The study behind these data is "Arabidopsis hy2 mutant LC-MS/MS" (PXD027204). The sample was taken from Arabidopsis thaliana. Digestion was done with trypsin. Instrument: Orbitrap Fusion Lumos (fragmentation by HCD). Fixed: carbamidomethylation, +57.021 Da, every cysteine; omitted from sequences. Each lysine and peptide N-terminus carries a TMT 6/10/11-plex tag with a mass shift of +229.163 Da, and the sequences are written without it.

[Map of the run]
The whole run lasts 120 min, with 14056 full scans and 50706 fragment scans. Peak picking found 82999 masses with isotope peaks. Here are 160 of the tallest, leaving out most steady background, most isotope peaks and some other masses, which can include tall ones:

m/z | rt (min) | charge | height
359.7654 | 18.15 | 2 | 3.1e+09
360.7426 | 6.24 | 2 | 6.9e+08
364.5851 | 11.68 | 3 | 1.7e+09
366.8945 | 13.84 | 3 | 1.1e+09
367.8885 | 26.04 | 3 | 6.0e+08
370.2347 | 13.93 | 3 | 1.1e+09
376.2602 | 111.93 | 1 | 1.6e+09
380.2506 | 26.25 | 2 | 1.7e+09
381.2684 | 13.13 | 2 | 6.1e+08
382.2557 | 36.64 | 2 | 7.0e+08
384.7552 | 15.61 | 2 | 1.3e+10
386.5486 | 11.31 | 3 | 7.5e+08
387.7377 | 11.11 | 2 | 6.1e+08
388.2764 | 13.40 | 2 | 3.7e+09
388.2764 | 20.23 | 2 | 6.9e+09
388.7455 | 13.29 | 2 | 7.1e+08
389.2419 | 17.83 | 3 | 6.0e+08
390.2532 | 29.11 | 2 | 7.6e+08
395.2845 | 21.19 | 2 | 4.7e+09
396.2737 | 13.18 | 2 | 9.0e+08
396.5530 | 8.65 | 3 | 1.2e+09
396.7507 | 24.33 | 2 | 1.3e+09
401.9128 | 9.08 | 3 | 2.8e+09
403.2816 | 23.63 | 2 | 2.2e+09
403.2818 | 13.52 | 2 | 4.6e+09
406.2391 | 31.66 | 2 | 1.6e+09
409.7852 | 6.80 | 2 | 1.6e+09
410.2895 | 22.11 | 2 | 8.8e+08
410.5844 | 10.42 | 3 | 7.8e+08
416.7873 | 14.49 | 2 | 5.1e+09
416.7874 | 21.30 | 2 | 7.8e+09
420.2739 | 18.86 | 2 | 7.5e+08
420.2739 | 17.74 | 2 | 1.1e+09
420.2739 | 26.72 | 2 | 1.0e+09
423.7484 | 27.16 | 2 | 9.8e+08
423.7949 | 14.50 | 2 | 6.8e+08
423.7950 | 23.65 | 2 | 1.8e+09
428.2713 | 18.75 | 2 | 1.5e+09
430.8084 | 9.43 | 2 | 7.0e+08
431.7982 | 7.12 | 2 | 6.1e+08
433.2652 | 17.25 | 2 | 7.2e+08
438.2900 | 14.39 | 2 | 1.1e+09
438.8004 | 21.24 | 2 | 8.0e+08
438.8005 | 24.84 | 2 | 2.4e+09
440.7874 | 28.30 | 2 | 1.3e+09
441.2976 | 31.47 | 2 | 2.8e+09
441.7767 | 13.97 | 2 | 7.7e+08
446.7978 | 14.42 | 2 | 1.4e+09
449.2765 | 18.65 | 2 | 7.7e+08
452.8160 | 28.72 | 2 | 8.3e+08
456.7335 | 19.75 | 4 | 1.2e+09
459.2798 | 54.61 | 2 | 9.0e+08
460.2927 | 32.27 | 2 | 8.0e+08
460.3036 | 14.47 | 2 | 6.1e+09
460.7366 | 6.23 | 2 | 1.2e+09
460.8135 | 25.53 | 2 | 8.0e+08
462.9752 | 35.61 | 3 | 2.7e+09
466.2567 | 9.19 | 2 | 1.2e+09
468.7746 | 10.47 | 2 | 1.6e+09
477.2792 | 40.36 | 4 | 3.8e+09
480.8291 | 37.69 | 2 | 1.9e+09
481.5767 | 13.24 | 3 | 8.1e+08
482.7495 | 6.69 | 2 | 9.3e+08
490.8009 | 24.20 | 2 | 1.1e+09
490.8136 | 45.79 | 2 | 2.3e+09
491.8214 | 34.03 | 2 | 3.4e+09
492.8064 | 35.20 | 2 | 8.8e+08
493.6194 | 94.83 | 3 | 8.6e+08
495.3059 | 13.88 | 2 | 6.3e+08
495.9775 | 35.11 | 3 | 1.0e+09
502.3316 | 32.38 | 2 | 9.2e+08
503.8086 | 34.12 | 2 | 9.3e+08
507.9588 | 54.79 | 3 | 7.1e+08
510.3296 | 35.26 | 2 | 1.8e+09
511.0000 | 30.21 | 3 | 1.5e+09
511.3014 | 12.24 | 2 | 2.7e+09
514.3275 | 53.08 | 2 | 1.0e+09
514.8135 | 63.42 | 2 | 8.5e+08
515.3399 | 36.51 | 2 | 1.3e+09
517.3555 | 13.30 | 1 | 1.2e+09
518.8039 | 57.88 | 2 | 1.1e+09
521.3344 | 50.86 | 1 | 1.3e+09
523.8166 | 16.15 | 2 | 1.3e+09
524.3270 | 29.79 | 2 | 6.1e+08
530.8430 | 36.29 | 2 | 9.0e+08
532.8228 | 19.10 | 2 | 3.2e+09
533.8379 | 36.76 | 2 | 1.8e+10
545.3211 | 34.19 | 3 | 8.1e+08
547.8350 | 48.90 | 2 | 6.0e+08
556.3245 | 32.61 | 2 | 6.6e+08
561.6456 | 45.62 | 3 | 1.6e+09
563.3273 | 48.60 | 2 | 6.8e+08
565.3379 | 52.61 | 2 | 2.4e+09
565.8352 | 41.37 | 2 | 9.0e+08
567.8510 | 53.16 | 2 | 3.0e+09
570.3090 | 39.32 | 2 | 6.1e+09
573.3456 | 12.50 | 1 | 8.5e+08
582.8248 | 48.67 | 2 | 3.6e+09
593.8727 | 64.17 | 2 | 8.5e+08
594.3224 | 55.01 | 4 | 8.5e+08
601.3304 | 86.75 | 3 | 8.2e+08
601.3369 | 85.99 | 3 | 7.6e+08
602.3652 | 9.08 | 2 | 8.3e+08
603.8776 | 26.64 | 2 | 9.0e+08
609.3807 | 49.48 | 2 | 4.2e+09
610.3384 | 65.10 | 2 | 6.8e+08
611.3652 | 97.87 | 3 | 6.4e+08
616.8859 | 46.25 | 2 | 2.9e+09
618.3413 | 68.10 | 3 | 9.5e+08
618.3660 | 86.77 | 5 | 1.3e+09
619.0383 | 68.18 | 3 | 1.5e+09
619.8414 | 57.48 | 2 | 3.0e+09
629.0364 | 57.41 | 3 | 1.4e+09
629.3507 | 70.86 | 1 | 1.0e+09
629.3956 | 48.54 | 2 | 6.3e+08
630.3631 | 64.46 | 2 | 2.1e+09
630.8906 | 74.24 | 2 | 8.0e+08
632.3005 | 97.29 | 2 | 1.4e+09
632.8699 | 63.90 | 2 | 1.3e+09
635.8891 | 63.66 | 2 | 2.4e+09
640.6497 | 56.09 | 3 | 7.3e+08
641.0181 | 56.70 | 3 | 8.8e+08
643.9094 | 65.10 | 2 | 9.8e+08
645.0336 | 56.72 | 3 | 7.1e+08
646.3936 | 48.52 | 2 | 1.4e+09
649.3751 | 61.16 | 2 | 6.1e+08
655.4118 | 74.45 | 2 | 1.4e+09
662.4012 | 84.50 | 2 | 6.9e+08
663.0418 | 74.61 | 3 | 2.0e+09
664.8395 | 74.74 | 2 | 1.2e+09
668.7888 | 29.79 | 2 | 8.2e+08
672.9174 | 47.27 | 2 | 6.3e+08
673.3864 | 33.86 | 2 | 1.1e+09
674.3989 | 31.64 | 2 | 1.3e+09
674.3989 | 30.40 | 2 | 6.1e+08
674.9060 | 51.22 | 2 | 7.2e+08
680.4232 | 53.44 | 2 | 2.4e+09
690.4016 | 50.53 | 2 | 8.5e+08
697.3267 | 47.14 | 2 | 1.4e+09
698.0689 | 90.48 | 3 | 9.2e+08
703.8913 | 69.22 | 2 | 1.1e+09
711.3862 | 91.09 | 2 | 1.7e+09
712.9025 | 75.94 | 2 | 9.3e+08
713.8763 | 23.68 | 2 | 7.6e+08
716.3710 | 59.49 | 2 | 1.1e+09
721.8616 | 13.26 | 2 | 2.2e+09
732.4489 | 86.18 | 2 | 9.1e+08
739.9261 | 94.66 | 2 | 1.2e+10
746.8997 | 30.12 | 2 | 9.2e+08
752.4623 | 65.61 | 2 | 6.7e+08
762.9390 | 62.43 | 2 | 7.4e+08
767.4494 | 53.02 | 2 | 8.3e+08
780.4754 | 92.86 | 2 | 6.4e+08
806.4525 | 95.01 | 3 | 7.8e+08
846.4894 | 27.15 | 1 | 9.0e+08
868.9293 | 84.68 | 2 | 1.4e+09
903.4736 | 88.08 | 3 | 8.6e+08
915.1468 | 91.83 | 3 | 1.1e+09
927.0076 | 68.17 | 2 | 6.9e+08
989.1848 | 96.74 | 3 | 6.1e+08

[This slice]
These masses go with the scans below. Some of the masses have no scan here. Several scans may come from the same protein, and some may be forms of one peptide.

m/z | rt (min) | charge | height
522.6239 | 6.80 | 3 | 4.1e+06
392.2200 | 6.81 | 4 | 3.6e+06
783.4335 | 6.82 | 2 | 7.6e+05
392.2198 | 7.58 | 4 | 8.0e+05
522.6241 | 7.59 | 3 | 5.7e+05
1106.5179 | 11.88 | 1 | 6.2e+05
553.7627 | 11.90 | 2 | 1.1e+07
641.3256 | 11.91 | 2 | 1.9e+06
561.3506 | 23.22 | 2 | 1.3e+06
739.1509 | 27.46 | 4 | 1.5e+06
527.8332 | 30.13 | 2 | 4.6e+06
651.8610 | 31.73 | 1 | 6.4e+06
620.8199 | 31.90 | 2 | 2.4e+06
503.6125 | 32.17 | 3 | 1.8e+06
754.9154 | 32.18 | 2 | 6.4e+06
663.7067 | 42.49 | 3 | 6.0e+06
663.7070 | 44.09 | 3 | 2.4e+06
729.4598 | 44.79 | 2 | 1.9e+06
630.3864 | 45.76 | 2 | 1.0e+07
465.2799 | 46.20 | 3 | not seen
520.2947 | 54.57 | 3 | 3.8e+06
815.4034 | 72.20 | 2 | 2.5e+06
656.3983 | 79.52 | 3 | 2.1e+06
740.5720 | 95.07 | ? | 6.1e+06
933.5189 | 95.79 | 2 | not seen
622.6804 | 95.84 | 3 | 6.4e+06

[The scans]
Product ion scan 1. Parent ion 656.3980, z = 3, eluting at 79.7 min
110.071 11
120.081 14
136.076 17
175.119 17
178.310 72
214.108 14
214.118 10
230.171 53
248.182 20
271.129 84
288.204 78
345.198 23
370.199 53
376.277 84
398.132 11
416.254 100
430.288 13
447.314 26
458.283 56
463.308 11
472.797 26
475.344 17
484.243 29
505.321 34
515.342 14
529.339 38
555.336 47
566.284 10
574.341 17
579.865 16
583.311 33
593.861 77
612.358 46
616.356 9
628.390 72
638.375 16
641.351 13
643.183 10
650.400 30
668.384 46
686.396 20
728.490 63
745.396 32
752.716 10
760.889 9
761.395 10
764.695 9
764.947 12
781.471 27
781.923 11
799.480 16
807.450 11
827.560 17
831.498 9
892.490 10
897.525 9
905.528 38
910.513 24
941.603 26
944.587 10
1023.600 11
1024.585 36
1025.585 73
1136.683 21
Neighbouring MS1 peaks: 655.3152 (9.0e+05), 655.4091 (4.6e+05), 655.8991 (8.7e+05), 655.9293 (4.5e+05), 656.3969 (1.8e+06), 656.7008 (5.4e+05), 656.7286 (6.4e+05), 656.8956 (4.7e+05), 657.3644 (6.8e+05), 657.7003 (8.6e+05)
Putative IDs:
#1 KEDLIEIYEK (0.99)
Fragment ions: 136.076 [Y immonium], 230.171 [cleaved tag], 376.277 [y1], 416.254 [b3²⁺], 472.797 [b4²⁺], 505.321 [y2], 529.339 [b5²⁺], 593.861 [b6²⁺], 650.400 [b7²⁺], 668.384 [y3], 781.471 [y4], 831.498 [b3], 910.513 [y5], 944.587 [b4], 1023.600 [y6], 1136.683 [y7]

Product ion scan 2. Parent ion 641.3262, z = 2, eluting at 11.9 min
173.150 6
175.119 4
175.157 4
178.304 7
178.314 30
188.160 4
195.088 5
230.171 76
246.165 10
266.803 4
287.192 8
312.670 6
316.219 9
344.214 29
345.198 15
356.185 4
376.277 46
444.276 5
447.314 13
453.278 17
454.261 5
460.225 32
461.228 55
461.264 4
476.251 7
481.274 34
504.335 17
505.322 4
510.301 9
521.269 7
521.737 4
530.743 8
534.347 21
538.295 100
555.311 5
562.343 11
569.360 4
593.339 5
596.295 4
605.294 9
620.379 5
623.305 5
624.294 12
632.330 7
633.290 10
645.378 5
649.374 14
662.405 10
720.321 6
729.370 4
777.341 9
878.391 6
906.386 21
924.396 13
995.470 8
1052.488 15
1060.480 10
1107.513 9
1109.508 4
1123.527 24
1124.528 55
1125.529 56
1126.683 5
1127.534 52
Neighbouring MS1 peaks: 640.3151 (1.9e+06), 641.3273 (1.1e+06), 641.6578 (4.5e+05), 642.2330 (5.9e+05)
Putative IDs:
#1 GGCESGEK (0.75)
Fragment ions: 230.171 [cleaved tag], 287.192 [b1], 316.219 [a2], 344.214 [b2], 376.277 [y1], 476.251 [a3], 505.322 [y2], 562.343 [y3], 605.294 [a4], 632.330 [precursor-H2O²⁺], 633.290 [b4], 649.374 [y4], 720.321 [b5], 777.341 [b6], 878.391 [a7], 906.386 [b7], 995.470 [y7]

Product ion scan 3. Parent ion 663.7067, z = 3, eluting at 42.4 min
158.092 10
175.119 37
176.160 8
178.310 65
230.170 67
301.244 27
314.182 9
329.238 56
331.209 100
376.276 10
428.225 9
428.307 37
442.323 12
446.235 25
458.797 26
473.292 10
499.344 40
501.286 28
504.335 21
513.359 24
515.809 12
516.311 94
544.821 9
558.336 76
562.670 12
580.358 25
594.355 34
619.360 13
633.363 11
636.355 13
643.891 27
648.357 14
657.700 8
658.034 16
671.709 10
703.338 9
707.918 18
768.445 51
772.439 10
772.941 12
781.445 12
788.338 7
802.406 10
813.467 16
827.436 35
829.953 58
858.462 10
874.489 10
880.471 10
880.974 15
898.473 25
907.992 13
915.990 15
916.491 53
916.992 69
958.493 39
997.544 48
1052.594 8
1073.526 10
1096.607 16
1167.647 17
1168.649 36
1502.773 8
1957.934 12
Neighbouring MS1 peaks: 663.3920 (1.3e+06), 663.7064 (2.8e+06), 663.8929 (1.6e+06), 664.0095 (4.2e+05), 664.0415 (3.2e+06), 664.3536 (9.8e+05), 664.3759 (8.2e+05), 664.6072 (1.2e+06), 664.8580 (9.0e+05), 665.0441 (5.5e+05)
Putative IDs:
#1 TLKDDGVVQEN(+0.98)GVR (0.99)
Fragment ions: 158.092 [y1-NH3], 175.119 [y1], 230.170 [cleaved tag], 314.182 [y3-NH3], 331.209 [y3], 428.225 [y4-H2O], 446.235 [y4], 458.797 [b4²⁺], 516.311 [b5²⁺], 544.821 [b6²⁺], 594.355 [b7²⁺], 643.891 [b8²⁺], 657.700 [precursor-H2O³⁺], 658.034 [precursor-NH3³⁺], 703.338 [y6], 707.918 [b9²⁺], 772.439 [b10²⁺], 772.941 [b10²⁺ 13C], 802.406 [y7], 829.953 [b11²⁺], 858.462 [b12²⁺], 907.992 [b13²⁺], 958.493 [y9], 1073.526 [y10]

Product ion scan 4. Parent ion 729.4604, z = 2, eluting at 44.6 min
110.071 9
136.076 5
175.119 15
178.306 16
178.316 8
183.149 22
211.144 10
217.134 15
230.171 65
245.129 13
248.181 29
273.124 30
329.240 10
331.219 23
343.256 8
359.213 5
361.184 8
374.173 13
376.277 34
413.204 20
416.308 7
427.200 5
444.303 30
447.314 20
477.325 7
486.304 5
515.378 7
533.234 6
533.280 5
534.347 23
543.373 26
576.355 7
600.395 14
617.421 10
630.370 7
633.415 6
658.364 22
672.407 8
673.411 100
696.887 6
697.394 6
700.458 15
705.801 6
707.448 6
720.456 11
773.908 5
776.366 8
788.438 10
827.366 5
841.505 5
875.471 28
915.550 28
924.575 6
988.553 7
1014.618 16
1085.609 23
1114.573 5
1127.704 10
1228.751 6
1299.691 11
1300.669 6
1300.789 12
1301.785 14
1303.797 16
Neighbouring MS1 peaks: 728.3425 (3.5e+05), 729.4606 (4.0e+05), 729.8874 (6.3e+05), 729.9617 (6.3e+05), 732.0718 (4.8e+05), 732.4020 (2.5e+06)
Putative IDs:
#1 TLVGQPVGTK (0.99)
Fragment ions: 230.171 [cleaved tag], 331.219 [b1], 376.277 [y1], 416.308 [a2], 444.303 [b2], 477.325 [y2], 515.378 [a3], 534.347 [y3], 543.373 [b3], 600.395 [b4], 633.415 [y4], 720.456 [precursor-H2O²⁺], 841.505 [y6-NH3], 915.550 [y7], 924.575 [b7], 1014.618 [y8], 1127.704 [y9]

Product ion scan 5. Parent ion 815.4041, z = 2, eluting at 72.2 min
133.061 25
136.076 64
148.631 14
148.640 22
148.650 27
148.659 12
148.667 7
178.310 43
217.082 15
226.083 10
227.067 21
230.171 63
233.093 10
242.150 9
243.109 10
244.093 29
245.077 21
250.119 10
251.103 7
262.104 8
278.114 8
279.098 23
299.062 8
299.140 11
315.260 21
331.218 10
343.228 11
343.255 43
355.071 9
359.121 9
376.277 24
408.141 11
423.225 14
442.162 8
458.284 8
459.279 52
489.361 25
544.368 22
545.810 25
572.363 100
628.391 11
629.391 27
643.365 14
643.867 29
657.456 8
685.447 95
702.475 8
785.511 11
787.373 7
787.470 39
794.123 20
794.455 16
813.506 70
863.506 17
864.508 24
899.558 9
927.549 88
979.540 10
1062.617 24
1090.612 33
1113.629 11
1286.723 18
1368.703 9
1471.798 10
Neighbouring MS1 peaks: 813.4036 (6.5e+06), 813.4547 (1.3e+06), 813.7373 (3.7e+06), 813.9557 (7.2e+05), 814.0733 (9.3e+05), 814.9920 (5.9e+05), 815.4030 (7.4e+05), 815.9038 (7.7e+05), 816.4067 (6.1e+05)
Putative IDs:
#1 TQILQNYYDEN (0.65)
#2 TQLLQNYYDEN (0.35)
These differ only by I and L, which have the same mass.
Fragment ions for the leading candidate: 133.061 [y1], 136.076 [Y immonium], 230.171 [cleaved tag], 242.150 [QI internal], 243.109 [QN internal], 244.093 [y2-H2O], 245.077 [y2-NH3], 250.119 [NY-CO internal], 251.103 [YD-CO internal], 262.104 [y2], 278.114 [NY internal], 279.098 [YD internal], 331.218 [b1], 359.121 [y3-H2O], 408.141 [YDE internal], 442.162 [YYD internal], 459.279 [b2], 544.368 [a3], 572.363 [b3], 657.456 [a4], 685.447 [b4], 785.511 [a5], 813.506 [b5], 899.558 [a6], 927.549 [b6], 1062.617 [a7], 1090.612 [b7], 1368.703 [b9]

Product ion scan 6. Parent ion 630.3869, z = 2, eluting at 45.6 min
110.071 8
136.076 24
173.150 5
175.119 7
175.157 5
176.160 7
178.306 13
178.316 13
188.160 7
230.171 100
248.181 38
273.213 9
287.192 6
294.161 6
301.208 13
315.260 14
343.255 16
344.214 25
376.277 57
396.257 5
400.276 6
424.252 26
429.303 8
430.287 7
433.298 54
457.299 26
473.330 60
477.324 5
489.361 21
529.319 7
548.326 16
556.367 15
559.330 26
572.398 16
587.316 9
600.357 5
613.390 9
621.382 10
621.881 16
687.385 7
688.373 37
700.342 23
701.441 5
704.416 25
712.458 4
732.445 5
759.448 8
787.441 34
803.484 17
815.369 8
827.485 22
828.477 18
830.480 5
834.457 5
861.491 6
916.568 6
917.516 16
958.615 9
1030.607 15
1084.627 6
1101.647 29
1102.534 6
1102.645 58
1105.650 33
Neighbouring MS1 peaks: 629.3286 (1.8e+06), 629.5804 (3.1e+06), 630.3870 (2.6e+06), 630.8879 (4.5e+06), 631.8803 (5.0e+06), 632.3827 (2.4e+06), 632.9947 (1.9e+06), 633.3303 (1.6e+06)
Putative IDs:
#1 NLVGVDGK (0.90)
#2 LSEEVPK (0.05)
More than one sequence is compatible with the scan.
Fragment ions for the leading candidate: 230.171 [cleaved tag], 344.214 [b1], 376.277 [y1], 429.303 [a2], 433.298 [y2], 457.299 [b2], 548.326 [y3], 556.367 [b3], 613.390 [b4], 621.382 [precursor-H2O²⁺], 621.881 [precursor-NH3²⁺], 687.385 [y5-NH3], 704.416 [y5], 712.458 [b5], 803.484 [y6], 827.485 [b6], 916.568 [y7]

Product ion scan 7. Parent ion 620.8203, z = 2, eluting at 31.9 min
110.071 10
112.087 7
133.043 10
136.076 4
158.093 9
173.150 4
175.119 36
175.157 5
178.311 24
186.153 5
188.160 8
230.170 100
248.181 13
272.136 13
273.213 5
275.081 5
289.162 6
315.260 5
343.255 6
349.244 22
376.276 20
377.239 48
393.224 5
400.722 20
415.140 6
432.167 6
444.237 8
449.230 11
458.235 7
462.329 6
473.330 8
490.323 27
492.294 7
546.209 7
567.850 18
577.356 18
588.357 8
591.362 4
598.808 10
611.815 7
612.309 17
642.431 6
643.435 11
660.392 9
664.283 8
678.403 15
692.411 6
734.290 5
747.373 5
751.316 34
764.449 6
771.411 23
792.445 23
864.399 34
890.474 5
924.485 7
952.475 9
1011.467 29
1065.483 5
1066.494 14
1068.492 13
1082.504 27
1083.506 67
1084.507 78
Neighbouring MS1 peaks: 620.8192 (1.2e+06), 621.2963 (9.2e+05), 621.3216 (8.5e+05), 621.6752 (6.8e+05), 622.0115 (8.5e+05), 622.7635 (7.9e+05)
Putative IDs:
#1 FISTNCNR (0.99)
Fragment ions: 112.087 [R-NH3 immonium], 133.043 [C(cam) immonium], 158.093 [y1-NH3], 175.119 [y1], 230.170 [cleaved tag], 272.136 [y2-NH3], 289.162 [y2], 349.244 [a1], 377.239 [b1], 432.167 [y3-NH3], 462.329 [a2], 490.323 [b2], 546.209 [y4-NH3], 577.356 [b3], 611.815 [precursor-H2O²⁺], 612.309 [precursor-NH3²⁺], 660.392 [b4-H2O], 664.283 [y5], 678.403 [b4], 734.290 [y6-NH3], 751.316 [y6], 764.449 [a5], 792.445 [b5], 864.399 [y7], 924.485 [a6], 952.475 [b6]

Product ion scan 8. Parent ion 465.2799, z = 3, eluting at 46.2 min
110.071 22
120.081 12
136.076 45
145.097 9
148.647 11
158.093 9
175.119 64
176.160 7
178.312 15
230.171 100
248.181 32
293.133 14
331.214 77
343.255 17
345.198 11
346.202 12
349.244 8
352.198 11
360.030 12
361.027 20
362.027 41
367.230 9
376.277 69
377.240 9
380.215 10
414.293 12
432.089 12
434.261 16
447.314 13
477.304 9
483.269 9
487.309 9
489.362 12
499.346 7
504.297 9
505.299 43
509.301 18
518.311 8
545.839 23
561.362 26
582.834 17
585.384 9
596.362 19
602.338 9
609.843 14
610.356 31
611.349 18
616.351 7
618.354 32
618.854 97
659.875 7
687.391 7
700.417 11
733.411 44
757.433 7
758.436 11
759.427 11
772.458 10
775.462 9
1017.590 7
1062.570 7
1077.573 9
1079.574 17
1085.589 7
Putative IDs:
#1 FGALDKER (0.99)
Fragment ions: 120.081 [F immonium], 158.093 [y1-NH3], 175.119 [y1], 230.171 [cleaved tag], 331.214 [y3²⁺], 349.244 [a1], 377.240 [b1], 380.215 [y4-NH3²⁺], 434.261 [b2], 477.304 [a3], 505.299 [b3], 509.301 [y7²⁺], 545.839 [b6²⁺], 602.338 [DKE internal], 610.356 [b7²⁺], 733.411 [b5], 758.436 [y4-H2O], 759.427 [y4-NH3], 1017.590 [y7]

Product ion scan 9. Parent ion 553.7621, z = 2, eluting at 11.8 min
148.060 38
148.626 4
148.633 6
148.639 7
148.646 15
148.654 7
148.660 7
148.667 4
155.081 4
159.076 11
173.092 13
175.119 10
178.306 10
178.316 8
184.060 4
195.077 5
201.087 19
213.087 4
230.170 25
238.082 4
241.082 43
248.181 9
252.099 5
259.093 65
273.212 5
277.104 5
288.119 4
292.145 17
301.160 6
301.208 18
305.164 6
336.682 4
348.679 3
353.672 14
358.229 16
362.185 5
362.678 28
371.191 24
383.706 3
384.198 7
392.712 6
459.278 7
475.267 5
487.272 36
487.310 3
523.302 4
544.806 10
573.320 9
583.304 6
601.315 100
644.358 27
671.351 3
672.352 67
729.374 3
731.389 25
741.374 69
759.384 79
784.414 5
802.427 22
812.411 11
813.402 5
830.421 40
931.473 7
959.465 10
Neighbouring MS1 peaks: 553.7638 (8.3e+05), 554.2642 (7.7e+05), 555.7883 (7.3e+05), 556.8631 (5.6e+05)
Putative IDs:
#1 AGENASAEE (0.99)
Fragment ions: 148.060 [y1], 159.076 [AS internal], 173.092 [AE-CO internal], 201.087 [AE internal], 230.170 [cleaved tag], 259.093 [y2-H2O], 273.212 [a1], 277.104 [y2], 288.119 [SAE internal], 301.208 [b1], 358.229 [b2], 459.278 [a3], 487.272 [b3], 573.320 [a4], 583.304 [b4-H2O], 601.315 [b4], 644.358 [a5], 672.352 [b5], 731.389 [a6], 741.374 [b6-H2O], 759.384 [b6], 802.427 [a7], 812.411 [b7-H2O], 813.402 [b7-NH3], 830.421 [b7], 931.473 [a8], 959.465 [b8]

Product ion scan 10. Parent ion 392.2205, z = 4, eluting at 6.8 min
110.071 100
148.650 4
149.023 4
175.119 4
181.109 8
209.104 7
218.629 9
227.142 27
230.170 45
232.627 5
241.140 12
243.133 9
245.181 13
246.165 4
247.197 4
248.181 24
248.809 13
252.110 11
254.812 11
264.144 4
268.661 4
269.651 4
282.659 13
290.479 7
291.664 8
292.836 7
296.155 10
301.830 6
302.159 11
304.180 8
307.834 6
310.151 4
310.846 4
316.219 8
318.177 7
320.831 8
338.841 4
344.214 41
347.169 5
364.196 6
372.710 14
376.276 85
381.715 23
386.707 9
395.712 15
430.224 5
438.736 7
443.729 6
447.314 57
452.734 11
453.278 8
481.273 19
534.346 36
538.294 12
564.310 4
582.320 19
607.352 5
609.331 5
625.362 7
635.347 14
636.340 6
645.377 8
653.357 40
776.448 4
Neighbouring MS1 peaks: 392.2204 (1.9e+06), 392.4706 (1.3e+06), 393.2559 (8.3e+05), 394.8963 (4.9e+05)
Putative IDs:
#1 NHTAHNQSAK (0.99)
Fragment ions: 110.071 [H immonium], 181.109 [AH-CO internal], 209.104 [AH internal], 230.170 [cleaved tag], 232.627 [b2-NH3²⁺], 241.140 [b2²⁺], 252.110 [HN internal], 264.144 [b5³⁺], 282.659 [b3-H2O²⁺], 291.664 [b3²⁺], 302.159 [b6³⁺], 310.151 [HTA internal], 316.219 [a1], 318.177 [b4-H2O²⁺], 344.214 [b1], 376.276 [y1], 386.707 [b5-H2O²⁺], 395.712 [b5²⁺], 443.729 [b6-H2O²⁺], 447.314 [y2], 452.734 [b6²⁺], 453.278 [a2], 481.273 [b2], 534.346 [y3], 564.310 [b3-H2O], 582.320 [b3], 625.362 [a4], 635.347 [b4-H2O], 645.377 [y4-NH3], 653.357 [b4], 776.448 [y5]

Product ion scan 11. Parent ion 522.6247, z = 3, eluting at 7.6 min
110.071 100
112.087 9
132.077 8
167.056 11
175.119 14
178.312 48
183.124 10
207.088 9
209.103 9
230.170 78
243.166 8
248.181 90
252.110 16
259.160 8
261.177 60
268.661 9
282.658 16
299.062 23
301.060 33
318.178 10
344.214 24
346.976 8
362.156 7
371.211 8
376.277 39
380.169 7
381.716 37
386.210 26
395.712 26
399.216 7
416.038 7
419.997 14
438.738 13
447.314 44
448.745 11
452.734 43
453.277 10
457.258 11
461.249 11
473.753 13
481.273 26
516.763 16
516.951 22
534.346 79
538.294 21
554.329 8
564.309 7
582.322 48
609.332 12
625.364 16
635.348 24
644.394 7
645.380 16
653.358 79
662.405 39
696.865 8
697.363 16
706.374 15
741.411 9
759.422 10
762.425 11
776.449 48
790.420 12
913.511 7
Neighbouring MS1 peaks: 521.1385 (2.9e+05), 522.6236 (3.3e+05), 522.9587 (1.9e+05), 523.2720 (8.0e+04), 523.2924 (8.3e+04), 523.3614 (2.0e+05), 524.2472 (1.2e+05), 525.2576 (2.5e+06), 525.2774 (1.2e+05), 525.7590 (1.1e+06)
The same neutral mass as scan 10, at another charge. Shared peaks include scan 10's b3, b4, b5²⁺, b6²⁺, y1, y2, y3 and y5.
Putative IDs:
#1 NHTAHNQSAK (0.99)
Fragment ions: 110.071 [H immonium], 209.103 [AH internal], 230.170 [cleaved tag], 252.110 [HN internal], 259.160 [y3-NH3²⁺], 282.658 [b3-H2O²⁺], 318.178 [b4-H2O²⁺], 344.214 [b1], 376.277 [y1], 380.169 [HNQ internal], 395.712 [b5²⁺], 447.314 [y2], 448.745 [y6-NH3²⁺], 452.734 [b6²⁺], 453.277 [a2], 457.258 [y6²⁺], 481.273 [b2], 516.763 [b7²⁺], 516.951 [precursor-NH3³⁺], 534.346 [y3], 554.329 [a3], 564.309 [b3-H2O], 582.322 [b3], 625.364 [a4], 635.348 [b4-H2O], 644.394 [y4-H2O], 645.380 [y4-NH3], 653.358 [b4], 662.405 [y4], 759.422 [y5-NH3], 762.425 [a5], 776.449 [y5], 790.420 [b5], 913.511 [y6]

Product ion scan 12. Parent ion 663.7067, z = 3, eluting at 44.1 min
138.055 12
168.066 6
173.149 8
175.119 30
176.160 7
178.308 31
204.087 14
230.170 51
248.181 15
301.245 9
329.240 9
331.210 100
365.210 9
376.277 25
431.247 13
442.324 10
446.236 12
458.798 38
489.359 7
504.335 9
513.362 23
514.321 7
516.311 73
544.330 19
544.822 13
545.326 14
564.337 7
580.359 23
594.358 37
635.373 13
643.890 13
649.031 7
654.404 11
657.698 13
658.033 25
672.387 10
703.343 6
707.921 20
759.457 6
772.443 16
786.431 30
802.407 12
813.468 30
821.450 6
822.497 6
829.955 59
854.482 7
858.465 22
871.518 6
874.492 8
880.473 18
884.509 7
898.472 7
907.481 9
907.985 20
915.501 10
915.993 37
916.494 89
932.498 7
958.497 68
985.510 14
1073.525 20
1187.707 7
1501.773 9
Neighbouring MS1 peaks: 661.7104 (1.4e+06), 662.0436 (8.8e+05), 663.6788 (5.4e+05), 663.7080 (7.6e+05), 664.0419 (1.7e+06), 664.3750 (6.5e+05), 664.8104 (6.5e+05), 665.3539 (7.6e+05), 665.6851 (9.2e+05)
Same precursor as scan 3, but 2 min later. Shared peaks include scan 3's b12²⁺, y1, y3, y4, y6, y7, y9 and y10.
Putative IDs:
#1 TLKDDGVVQEN(+0.98)GVR (0.99)
Fragment ions: 175.119 [y1], 230.170 [cleaved tag], 331.210 [y3], 446.236 [y4], 458.798 [b4²⁺], 516.311 [b5²⁺], 544.822 [b6²⁺], 545.326 [b6²⁺ 13C], 594.358 [b7²⁺], 635.373 [b8-NH3²⁺], 643.890 [b8²⁺], 657.698 [precursor-H2O³⁺], 658.033 [precursor-NH3³⁺], 703.343 [y6], 707.921 [b9²⁺], 772.443 [b10²⁺], 802.407 [y7], 829.955 [b11²⁺], 858.465 [b12²⁺], 958.497 [y9], 1073.525 [y10], 1187.707 [b7]

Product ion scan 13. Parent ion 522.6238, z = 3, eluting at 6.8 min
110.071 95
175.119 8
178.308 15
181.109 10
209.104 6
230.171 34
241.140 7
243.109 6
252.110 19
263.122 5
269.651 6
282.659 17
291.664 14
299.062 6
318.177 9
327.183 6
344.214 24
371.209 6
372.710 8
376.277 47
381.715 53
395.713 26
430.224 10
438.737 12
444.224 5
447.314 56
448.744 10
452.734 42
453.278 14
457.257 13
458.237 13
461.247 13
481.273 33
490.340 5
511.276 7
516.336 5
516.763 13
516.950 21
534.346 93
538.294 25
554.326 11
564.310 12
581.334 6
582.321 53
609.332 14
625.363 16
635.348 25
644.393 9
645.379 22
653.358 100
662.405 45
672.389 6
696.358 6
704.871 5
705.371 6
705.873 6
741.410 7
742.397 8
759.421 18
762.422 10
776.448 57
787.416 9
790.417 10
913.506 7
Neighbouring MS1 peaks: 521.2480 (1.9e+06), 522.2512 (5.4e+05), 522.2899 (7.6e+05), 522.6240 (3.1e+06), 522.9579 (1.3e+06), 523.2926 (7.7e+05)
The same precursor as scan 11. Recurring here: scan 11's b7²⁺, y1, y2, y3, y4, y5, y6 and y6²⁺.
Putative IDs:
#1 NHTAHNQSAK (0.99)
Fragment ions: 110.071 [H immonium], 181.109 [AH-CO internal], 209.104 [AH internal], 230.171 [cleaved tag], 241.140 [b2²⁺], 243.109 [NQ internal], 252.110 [HN internal], 282.659 [b3-H2O²⁺], 291.664 [b3²⁺], 318.177 [b4-H2O²⁺], 327.183 [b4²⁺], 344.214 [b1], 376.277 [y1], 395.713 [b5²⁺], 444.224 [b6-NH3²⁺], 447.314 [y2], 448.744 [y6-NH3²⁺], 452.734 [b6²⁺], 453.278 [a2], 457.257 [y6²⁺], 481.273 [b2], 516.336 [y3-H2O], 516.763 [b7²⁺], 516.950 [precursor-NH3³⁺], 534.346 [y3], 554.326 [a3], 564.310 [b3-H2O], 582.321 [b3], 625.363 [a4], 635.348 [b4-H2O], 644.393 [y4-H2O], 645.379 [y4-NH3], 653.358 [b4], 662.405 [y4], 759.421 [y5-NH3], 762.422 [a5], 776.448 [y5], 790.417 [b5], 913.506 [y6]

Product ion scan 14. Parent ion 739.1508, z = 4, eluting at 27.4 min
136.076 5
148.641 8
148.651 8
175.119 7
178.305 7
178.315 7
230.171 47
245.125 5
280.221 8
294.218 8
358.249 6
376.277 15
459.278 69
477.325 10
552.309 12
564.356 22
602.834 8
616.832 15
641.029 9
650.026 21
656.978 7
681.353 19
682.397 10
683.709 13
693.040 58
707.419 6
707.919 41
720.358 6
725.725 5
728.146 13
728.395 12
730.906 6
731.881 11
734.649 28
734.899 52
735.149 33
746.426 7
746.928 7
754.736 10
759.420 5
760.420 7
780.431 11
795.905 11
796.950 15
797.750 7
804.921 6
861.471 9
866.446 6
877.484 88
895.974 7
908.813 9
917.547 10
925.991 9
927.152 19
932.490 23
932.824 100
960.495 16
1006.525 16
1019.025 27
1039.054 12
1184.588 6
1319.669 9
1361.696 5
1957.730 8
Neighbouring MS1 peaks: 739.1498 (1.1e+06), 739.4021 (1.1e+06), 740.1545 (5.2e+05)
Putative IDs:
#1 KQSDGEEETQKEPSESTK (0.99)
Fragment ions: 230.171 [cleaved tag], 294.218 [b1²⁺], 358.249 [b2²⁺], 376.277 [y1], 459.278 [b4²⁺], 477.325 [y2], 552.309 [b6²⁺], 564.356 [y3], 616.832 [b7²⁺], 650.026 [b11³⁺], 681.353 [b8²⁺], 682.397 [y8²⁺], 693.040 [b12³⁺], 731.881 [b9²⁺], 734.649 [precursor-H2O⁴⁺], 734.899 [precursor-NH3⁴⁺], 735.149 [precursor-NH3⁴⁺ 13C], 746.426 [y9²⁺], 746.928 [y9²⁺ 13C], 780.431 [y5], 795.905 [b10²⁺], 796.950 [y10²⁺], 861.471 [y11²⁺], 877.484 [y6], 917.547 [b4], 925.991 [y12²⁺], 1006.525 [y7], 1019.025 [y14²⁺], 1039.054 [b12²⁺], 1361.696 [b8]

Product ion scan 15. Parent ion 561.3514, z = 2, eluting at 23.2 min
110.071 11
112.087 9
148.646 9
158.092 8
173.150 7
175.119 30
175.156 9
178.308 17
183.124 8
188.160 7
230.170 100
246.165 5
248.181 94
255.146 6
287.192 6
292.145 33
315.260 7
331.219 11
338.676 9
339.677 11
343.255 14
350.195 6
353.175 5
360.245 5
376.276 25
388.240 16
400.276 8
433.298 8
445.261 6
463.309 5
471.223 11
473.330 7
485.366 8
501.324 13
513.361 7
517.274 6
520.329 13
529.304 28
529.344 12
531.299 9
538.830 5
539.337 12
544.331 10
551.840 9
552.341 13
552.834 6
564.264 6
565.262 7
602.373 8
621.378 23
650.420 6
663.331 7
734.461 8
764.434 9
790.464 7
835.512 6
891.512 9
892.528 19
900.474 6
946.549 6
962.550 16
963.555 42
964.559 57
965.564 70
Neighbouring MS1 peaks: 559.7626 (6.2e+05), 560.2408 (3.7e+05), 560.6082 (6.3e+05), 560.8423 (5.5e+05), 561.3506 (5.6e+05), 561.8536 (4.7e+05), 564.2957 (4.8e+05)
Putative IDs:
#1 GTITGSK (0.99)
Fragment ions: 230.170 [cleaved tag], 287.192 [b1], 360.245 [a2], 376.276 [y1], 388.240 [b2], 463.309 [y2], 473.330 [a3], 501.324 [b3], 520.329 [y3], 552.341 [precursor-H2O²⁺], 552.834 [precursor-NH3²⁺], 602.373 [b4], 621.378 [y4], 734.461 [y5], 835.512 [y6]

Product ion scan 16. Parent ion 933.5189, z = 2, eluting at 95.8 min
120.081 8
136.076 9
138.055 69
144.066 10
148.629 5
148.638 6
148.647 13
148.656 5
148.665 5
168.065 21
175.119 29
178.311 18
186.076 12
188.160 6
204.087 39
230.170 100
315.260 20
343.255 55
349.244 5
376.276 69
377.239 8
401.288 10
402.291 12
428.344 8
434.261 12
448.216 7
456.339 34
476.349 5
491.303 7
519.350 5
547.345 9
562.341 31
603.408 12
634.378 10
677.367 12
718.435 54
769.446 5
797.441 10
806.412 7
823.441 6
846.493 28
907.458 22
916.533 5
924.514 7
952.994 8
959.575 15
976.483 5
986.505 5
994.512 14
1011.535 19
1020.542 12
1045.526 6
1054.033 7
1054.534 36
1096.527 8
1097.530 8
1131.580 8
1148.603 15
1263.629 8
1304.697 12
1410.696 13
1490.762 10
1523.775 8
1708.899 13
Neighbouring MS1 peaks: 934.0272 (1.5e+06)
Putative IDs:
#1 LIFDQLTEDADK (0.99)
Fragment ions: 120.081 [F immonium], 230.170 [cleaved tag], 315.260 [a1], 343.255 [b1], 376.276 [y1], 428.344 [a2], 456.339 [b2], 491.303 [y2], 562.341 [y3], 603.408 [b3], 677.367 [y4], 718.435 [b4], 806.412 [y5], 846.493 [b5], 907.458 [y6], 924.514 [precursor-H2O²⁺], 959.575 [b6], 1020.542 [y7], 1131.580 [y8-NH3], 1148.603 [y8], 1263.629 [y9], 1304.697 [b9], 1410.696 [y10], 1490.762 [b11], 1523.775 [y11]

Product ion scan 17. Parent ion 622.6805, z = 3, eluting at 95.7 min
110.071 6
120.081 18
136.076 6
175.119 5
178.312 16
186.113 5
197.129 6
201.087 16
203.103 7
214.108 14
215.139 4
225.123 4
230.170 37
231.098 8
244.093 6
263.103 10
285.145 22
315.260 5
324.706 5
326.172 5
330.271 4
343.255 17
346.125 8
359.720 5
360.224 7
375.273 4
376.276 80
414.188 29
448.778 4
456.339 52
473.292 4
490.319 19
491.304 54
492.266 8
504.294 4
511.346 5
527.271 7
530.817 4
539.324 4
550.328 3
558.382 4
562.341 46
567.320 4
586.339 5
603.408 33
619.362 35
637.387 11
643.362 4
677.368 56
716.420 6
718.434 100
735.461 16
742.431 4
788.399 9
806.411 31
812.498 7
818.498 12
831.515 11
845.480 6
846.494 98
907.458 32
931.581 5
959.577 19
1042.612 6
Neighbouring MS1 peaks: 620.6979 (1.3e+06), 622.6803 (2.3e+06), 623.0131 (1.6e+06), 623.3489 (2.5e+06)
Same neutral mass as scan 16, at another charge and at about the same time. The peaks in common include scan 16's b5, b6, y1, y2, y3, y4, y5 and y6.
Putative IDs:
#1 LIFDQLTEDADK (0.99)
Fragment ions: 120.081 [F immonium], 197.129 [LT-H2O internal], 203.103 [TE-CO internal], 215.139 [LT internal], 230.170 [cleaved tag], 231.098 [TE internal], 244.093 [DQ internal], 263.103 [FD internal], 315.260 [a1], 343.255 [b1], 346.125 [TED internal], 376.276 [y1], 456.339 [b2], 473.292 [y2-H2O], 491.304 [y2], 562.341 [y3], 603.408 [b3], 677.368 [y4], 718.434 [b4], 788.399 [y5-H2O], 806.411 [y5], 818.498 [a5], 846.494 [b5], 907.458 [y6], 931.581 [a6], 959.577 [b6], 1042.612 [b7-H2O]

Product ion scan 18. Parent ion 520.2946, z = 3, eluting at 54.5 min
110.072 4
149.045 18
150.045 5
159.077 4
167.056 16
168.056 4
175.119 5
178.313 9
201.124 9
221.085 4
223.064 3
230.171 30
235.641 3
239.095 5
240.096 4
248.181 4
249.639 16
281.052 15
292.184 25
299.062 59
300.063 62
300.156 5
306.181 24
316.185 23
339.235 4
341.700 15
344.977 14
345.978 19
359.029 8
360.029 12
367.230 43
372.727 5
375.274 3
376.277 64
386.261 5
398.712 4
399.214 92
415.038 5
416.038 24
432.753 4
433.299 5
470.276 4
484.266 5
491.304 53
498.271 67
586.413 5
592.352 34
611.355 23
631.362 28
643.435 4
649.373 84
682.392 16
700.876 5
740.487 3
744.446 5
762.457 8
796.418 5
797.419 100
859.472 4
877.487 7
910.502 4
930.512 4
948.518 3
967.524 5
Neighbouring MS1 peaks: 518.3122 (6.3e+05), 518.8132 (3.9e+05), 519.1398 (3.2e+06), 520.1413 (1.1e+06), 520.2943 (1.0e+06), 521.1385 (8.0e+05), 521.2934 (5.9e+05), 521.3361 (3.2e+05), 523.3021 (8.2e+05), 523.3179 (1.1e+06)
Putative IDs:
#1 HMLADLGTDK (0.99)
Fragment ions: 110.072 [H immonium], 159.077 [GT internal], 230.171 [cleaved tag], 249.639 [b2²⁺], 300.156 [LAD internal], 306.181 [b3²⁺], 316.185 [y4-H2O²⁺], 339.235 [a1], 341.700 [b4²⁺], 367.230 [b1], 372.727 [y5-H2O²⁺], 376.277 [y1], 399.214 [b5²⁺], 470.276 [a2], 484.266 [b7²⁺], 491.304 [y2], 498.271 [b2], 592.352 [y3], 611.355 [b3], 631.362 [y4-H2O], 649.373 [y4], 682.392 [b4], 744.446 [y5-H2O], 762.457 [y5], 797.419 [b5], 859.472 [y6-H2O], 877.487 [y6], 910.502 [b6], 930.512 [y7-H2O], 948.518 [y7], 967.524 [b7]

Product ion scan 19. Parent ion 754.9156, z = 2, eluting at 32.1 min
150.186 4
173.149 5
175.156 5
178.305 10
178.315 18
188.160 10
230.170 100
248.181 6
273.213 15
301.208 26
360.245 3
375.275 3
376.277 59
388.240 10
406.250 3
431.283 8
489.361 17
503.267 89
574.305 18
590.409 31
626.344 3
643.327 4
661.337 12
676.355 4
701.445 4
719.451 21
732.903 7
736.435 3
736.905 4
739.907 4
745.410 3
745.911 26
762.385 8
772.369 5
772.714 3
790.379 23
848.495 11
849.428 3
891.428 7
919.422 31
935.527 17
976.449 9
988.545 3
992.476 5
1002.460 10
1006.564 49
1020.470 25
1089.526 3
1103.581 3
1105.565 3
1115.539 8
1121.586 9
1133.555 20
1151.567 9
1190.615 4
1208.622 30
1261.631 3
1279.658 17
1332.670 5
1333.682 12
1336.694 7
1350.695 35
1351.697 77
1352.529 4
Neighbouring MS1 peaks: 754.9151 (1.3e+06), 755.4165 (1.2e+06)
Putative IDs:
#1 ASDASEETLK (0.99)
Fragment ions: 230.170 [cleaved tag], 273.213 [a1], 301.208 [b1], 360.245 [a2], 376.277 [y1], 388.240 [b2], 489.361 [y2], 503.267 [b3], 574.305 [b4], 590.409 [y3], 643.327 [b5-H2O], 661.337 [b5], 701.445 [y4-H2O], 719.451 [y4], 745.911 [precursor-H2O²⁺], 762.385 [a6], 772.369 [b6-H2O], 790.379 [b6], 848.495 [y5], 891.428 [a7], 919.422 [b7], 935.527 [y6], 988.545 [y7-H2O], 992.476 [a8], 1002.460 [b8-H2O], 1006.564 [y7], 1020.470 [b8], 1103.581 [y8-H2O], 1105.565 [a9], 1115.539 [b9-H2O], 1121.586 [y8], 1133.555 [b9], 1190.615 [y9-H2O], 1208.622 [y9]

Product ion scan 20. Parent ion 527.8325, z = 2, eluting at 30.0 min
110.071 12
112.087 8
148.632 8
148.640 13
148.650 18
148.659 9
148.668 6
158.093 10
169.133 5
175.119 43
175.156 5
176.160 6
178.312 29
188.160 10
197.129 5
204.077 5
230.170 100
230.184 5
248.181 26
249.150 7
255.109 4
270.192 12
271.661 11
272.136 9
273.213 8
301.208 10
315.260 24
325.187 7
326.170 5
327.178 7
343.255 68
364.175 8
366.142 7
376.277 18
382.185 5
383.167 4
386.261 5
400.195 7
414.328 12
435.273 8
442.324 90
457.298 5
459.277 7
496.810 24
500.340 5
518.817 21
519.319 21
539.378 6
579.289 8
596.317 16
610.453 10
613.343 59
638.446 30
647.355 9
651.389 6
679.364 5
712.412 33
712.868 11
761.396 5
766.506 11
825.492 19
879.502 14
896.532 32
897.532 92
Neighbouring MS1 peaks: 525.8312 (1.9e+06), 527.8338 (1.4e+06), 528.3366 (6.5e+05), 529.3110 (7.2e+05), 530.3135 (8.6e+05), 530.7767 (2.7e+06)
Putative IDs:
#1 LVPVQNR (0.90)
Fragment ions: 112.087 [R-NH3 immonium], 158.093 [y1-NH3], 169.133 [VP-CO internal], 175.119 [y1], 197.129 [VP internal], 230.170 [cleaved tag], 272.136 [y2-NH3], 315.260 [a1], 325.187 [PVQ internal], 343.255 [b1], 400.195 [y3-NH3], 414.328 [a2], 442.324 [b2], 519.319 [precursor-NH3²⁺], 539.378 [b3], 596.317 [y5-NH3], 610.453 [a4], 613.343 [y5], 638.446 [b4], 712.412 [y6], 766.506 [b5]

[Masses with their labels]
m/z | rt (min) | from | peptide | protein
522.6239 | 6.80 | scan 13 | NHTAHNQSAK | RPL29A (or a close relative)
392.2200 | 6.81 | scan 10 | NHTAHNQSAK | RPL29A (or a close relative)
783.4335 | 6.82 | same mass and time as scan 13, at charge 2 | NHTAHNQSAK | RPL29A (or a close relative)
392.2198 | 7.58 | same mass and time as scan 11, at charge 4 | NHTAHNQSAK | RPL29A (or a close relative)
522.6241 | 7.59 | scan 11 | NHTAHNQSAK | RPL29A (or a close relative)
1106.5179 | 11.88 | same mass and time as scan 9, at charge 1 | AGENASAEE | RPL29A
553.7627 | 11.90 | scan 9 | AGENASAEE | RPL29A
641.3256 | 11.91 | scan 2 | GGCESGEK (uncertain) | SBT3.5, if the peptide is right
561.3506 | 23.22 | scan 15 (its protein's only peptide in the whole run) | GTITGSK | UBC19 (or a close relative) (rests on one peptide)
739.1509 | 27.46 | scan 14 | KQSDGEEETQKEPSESTK | PDP3
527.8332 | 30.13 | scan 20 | LVPVQNR | SEOB
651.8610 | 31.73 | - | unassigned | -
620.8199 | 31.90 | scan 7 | FISTNCNR | SBT3.5 (or a close relative)
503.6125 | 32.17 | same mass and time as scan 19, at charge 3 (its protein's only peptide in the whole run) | ASDASEETLK | T21P5.25 (rests on one peptide)
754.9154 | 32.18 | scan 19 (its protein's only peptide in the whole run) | ASDASEETLK | T21P5.25 (rests on one peptide)
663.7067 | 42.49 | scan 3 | TLKDDGVVQEN(+0.98)GVR | PDP3
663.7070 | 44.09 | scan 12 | TLKDDGVVQEN(+0.98)GVR | PDP3
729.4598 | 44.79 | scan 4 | TLVGQPVGTK | SBT3.5 (or a close relative)
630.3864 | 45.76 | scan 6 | NLVGVDGK | SEOB
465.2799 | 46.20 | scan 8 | FGALDKER | PDP3 (or a close relative)
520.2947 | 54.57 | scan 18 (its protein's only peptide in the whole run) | HMLADLGTDK | CYP65 (rests on one peptide)
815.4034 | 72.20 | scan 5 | TQILQNYYDEN (I or L uncertain) | SBT3.5 (or a close relative)
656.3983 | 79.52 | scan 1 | KEDLIEIYEK | PDP3
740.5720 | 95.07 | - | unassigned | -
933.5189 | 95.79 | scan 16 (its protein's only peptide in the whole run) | LIFDQLTEDADK | Uncharacterized protein T5E8_190 (Q9FY76) (rests on one peptide)
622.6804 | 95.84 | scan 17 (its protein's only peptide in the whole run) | LIFDQLTEDADK | Uncharacterized protein T5E8_190 (Q9FY76) (rests on one peptide)

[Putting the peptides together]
- Scans 1, 3, 8, 12 and 14: 4 peptides of PWWP domain-containing protein 3 (PDP3, Q9FNE4). These scans cover residues 28-41, 770-787 and 879-896 of its 1008 residues. 1 of the peptides could also come from a close relative.
- Scans 4, 5 and 7: 3 peptides of Subtilisin-like protease SBT3.5 (SBT3.5, Q9MAP7). These scans cover residues 174-181, 493-502 and 764-774 of its 774 residues. Each could also come from a close relative. Scan 2 may belong here too.
- Scans 6 and 20: 2 peptides of Protein SIEVE ELEMENT OCCLUSION B (SEOB, Q9SS87). These scans cover residues 182-188 and 386-393 of its 740 residues.
- Scans 9, 10, 11 and 13: 2 peptides of Large ribosomal subunit protein eL29z (RPL29A, Q9M7X7). These scans cover residues 6-15 and 53-61 of its 61 residues. 1 of the peptides could also come from a close relative.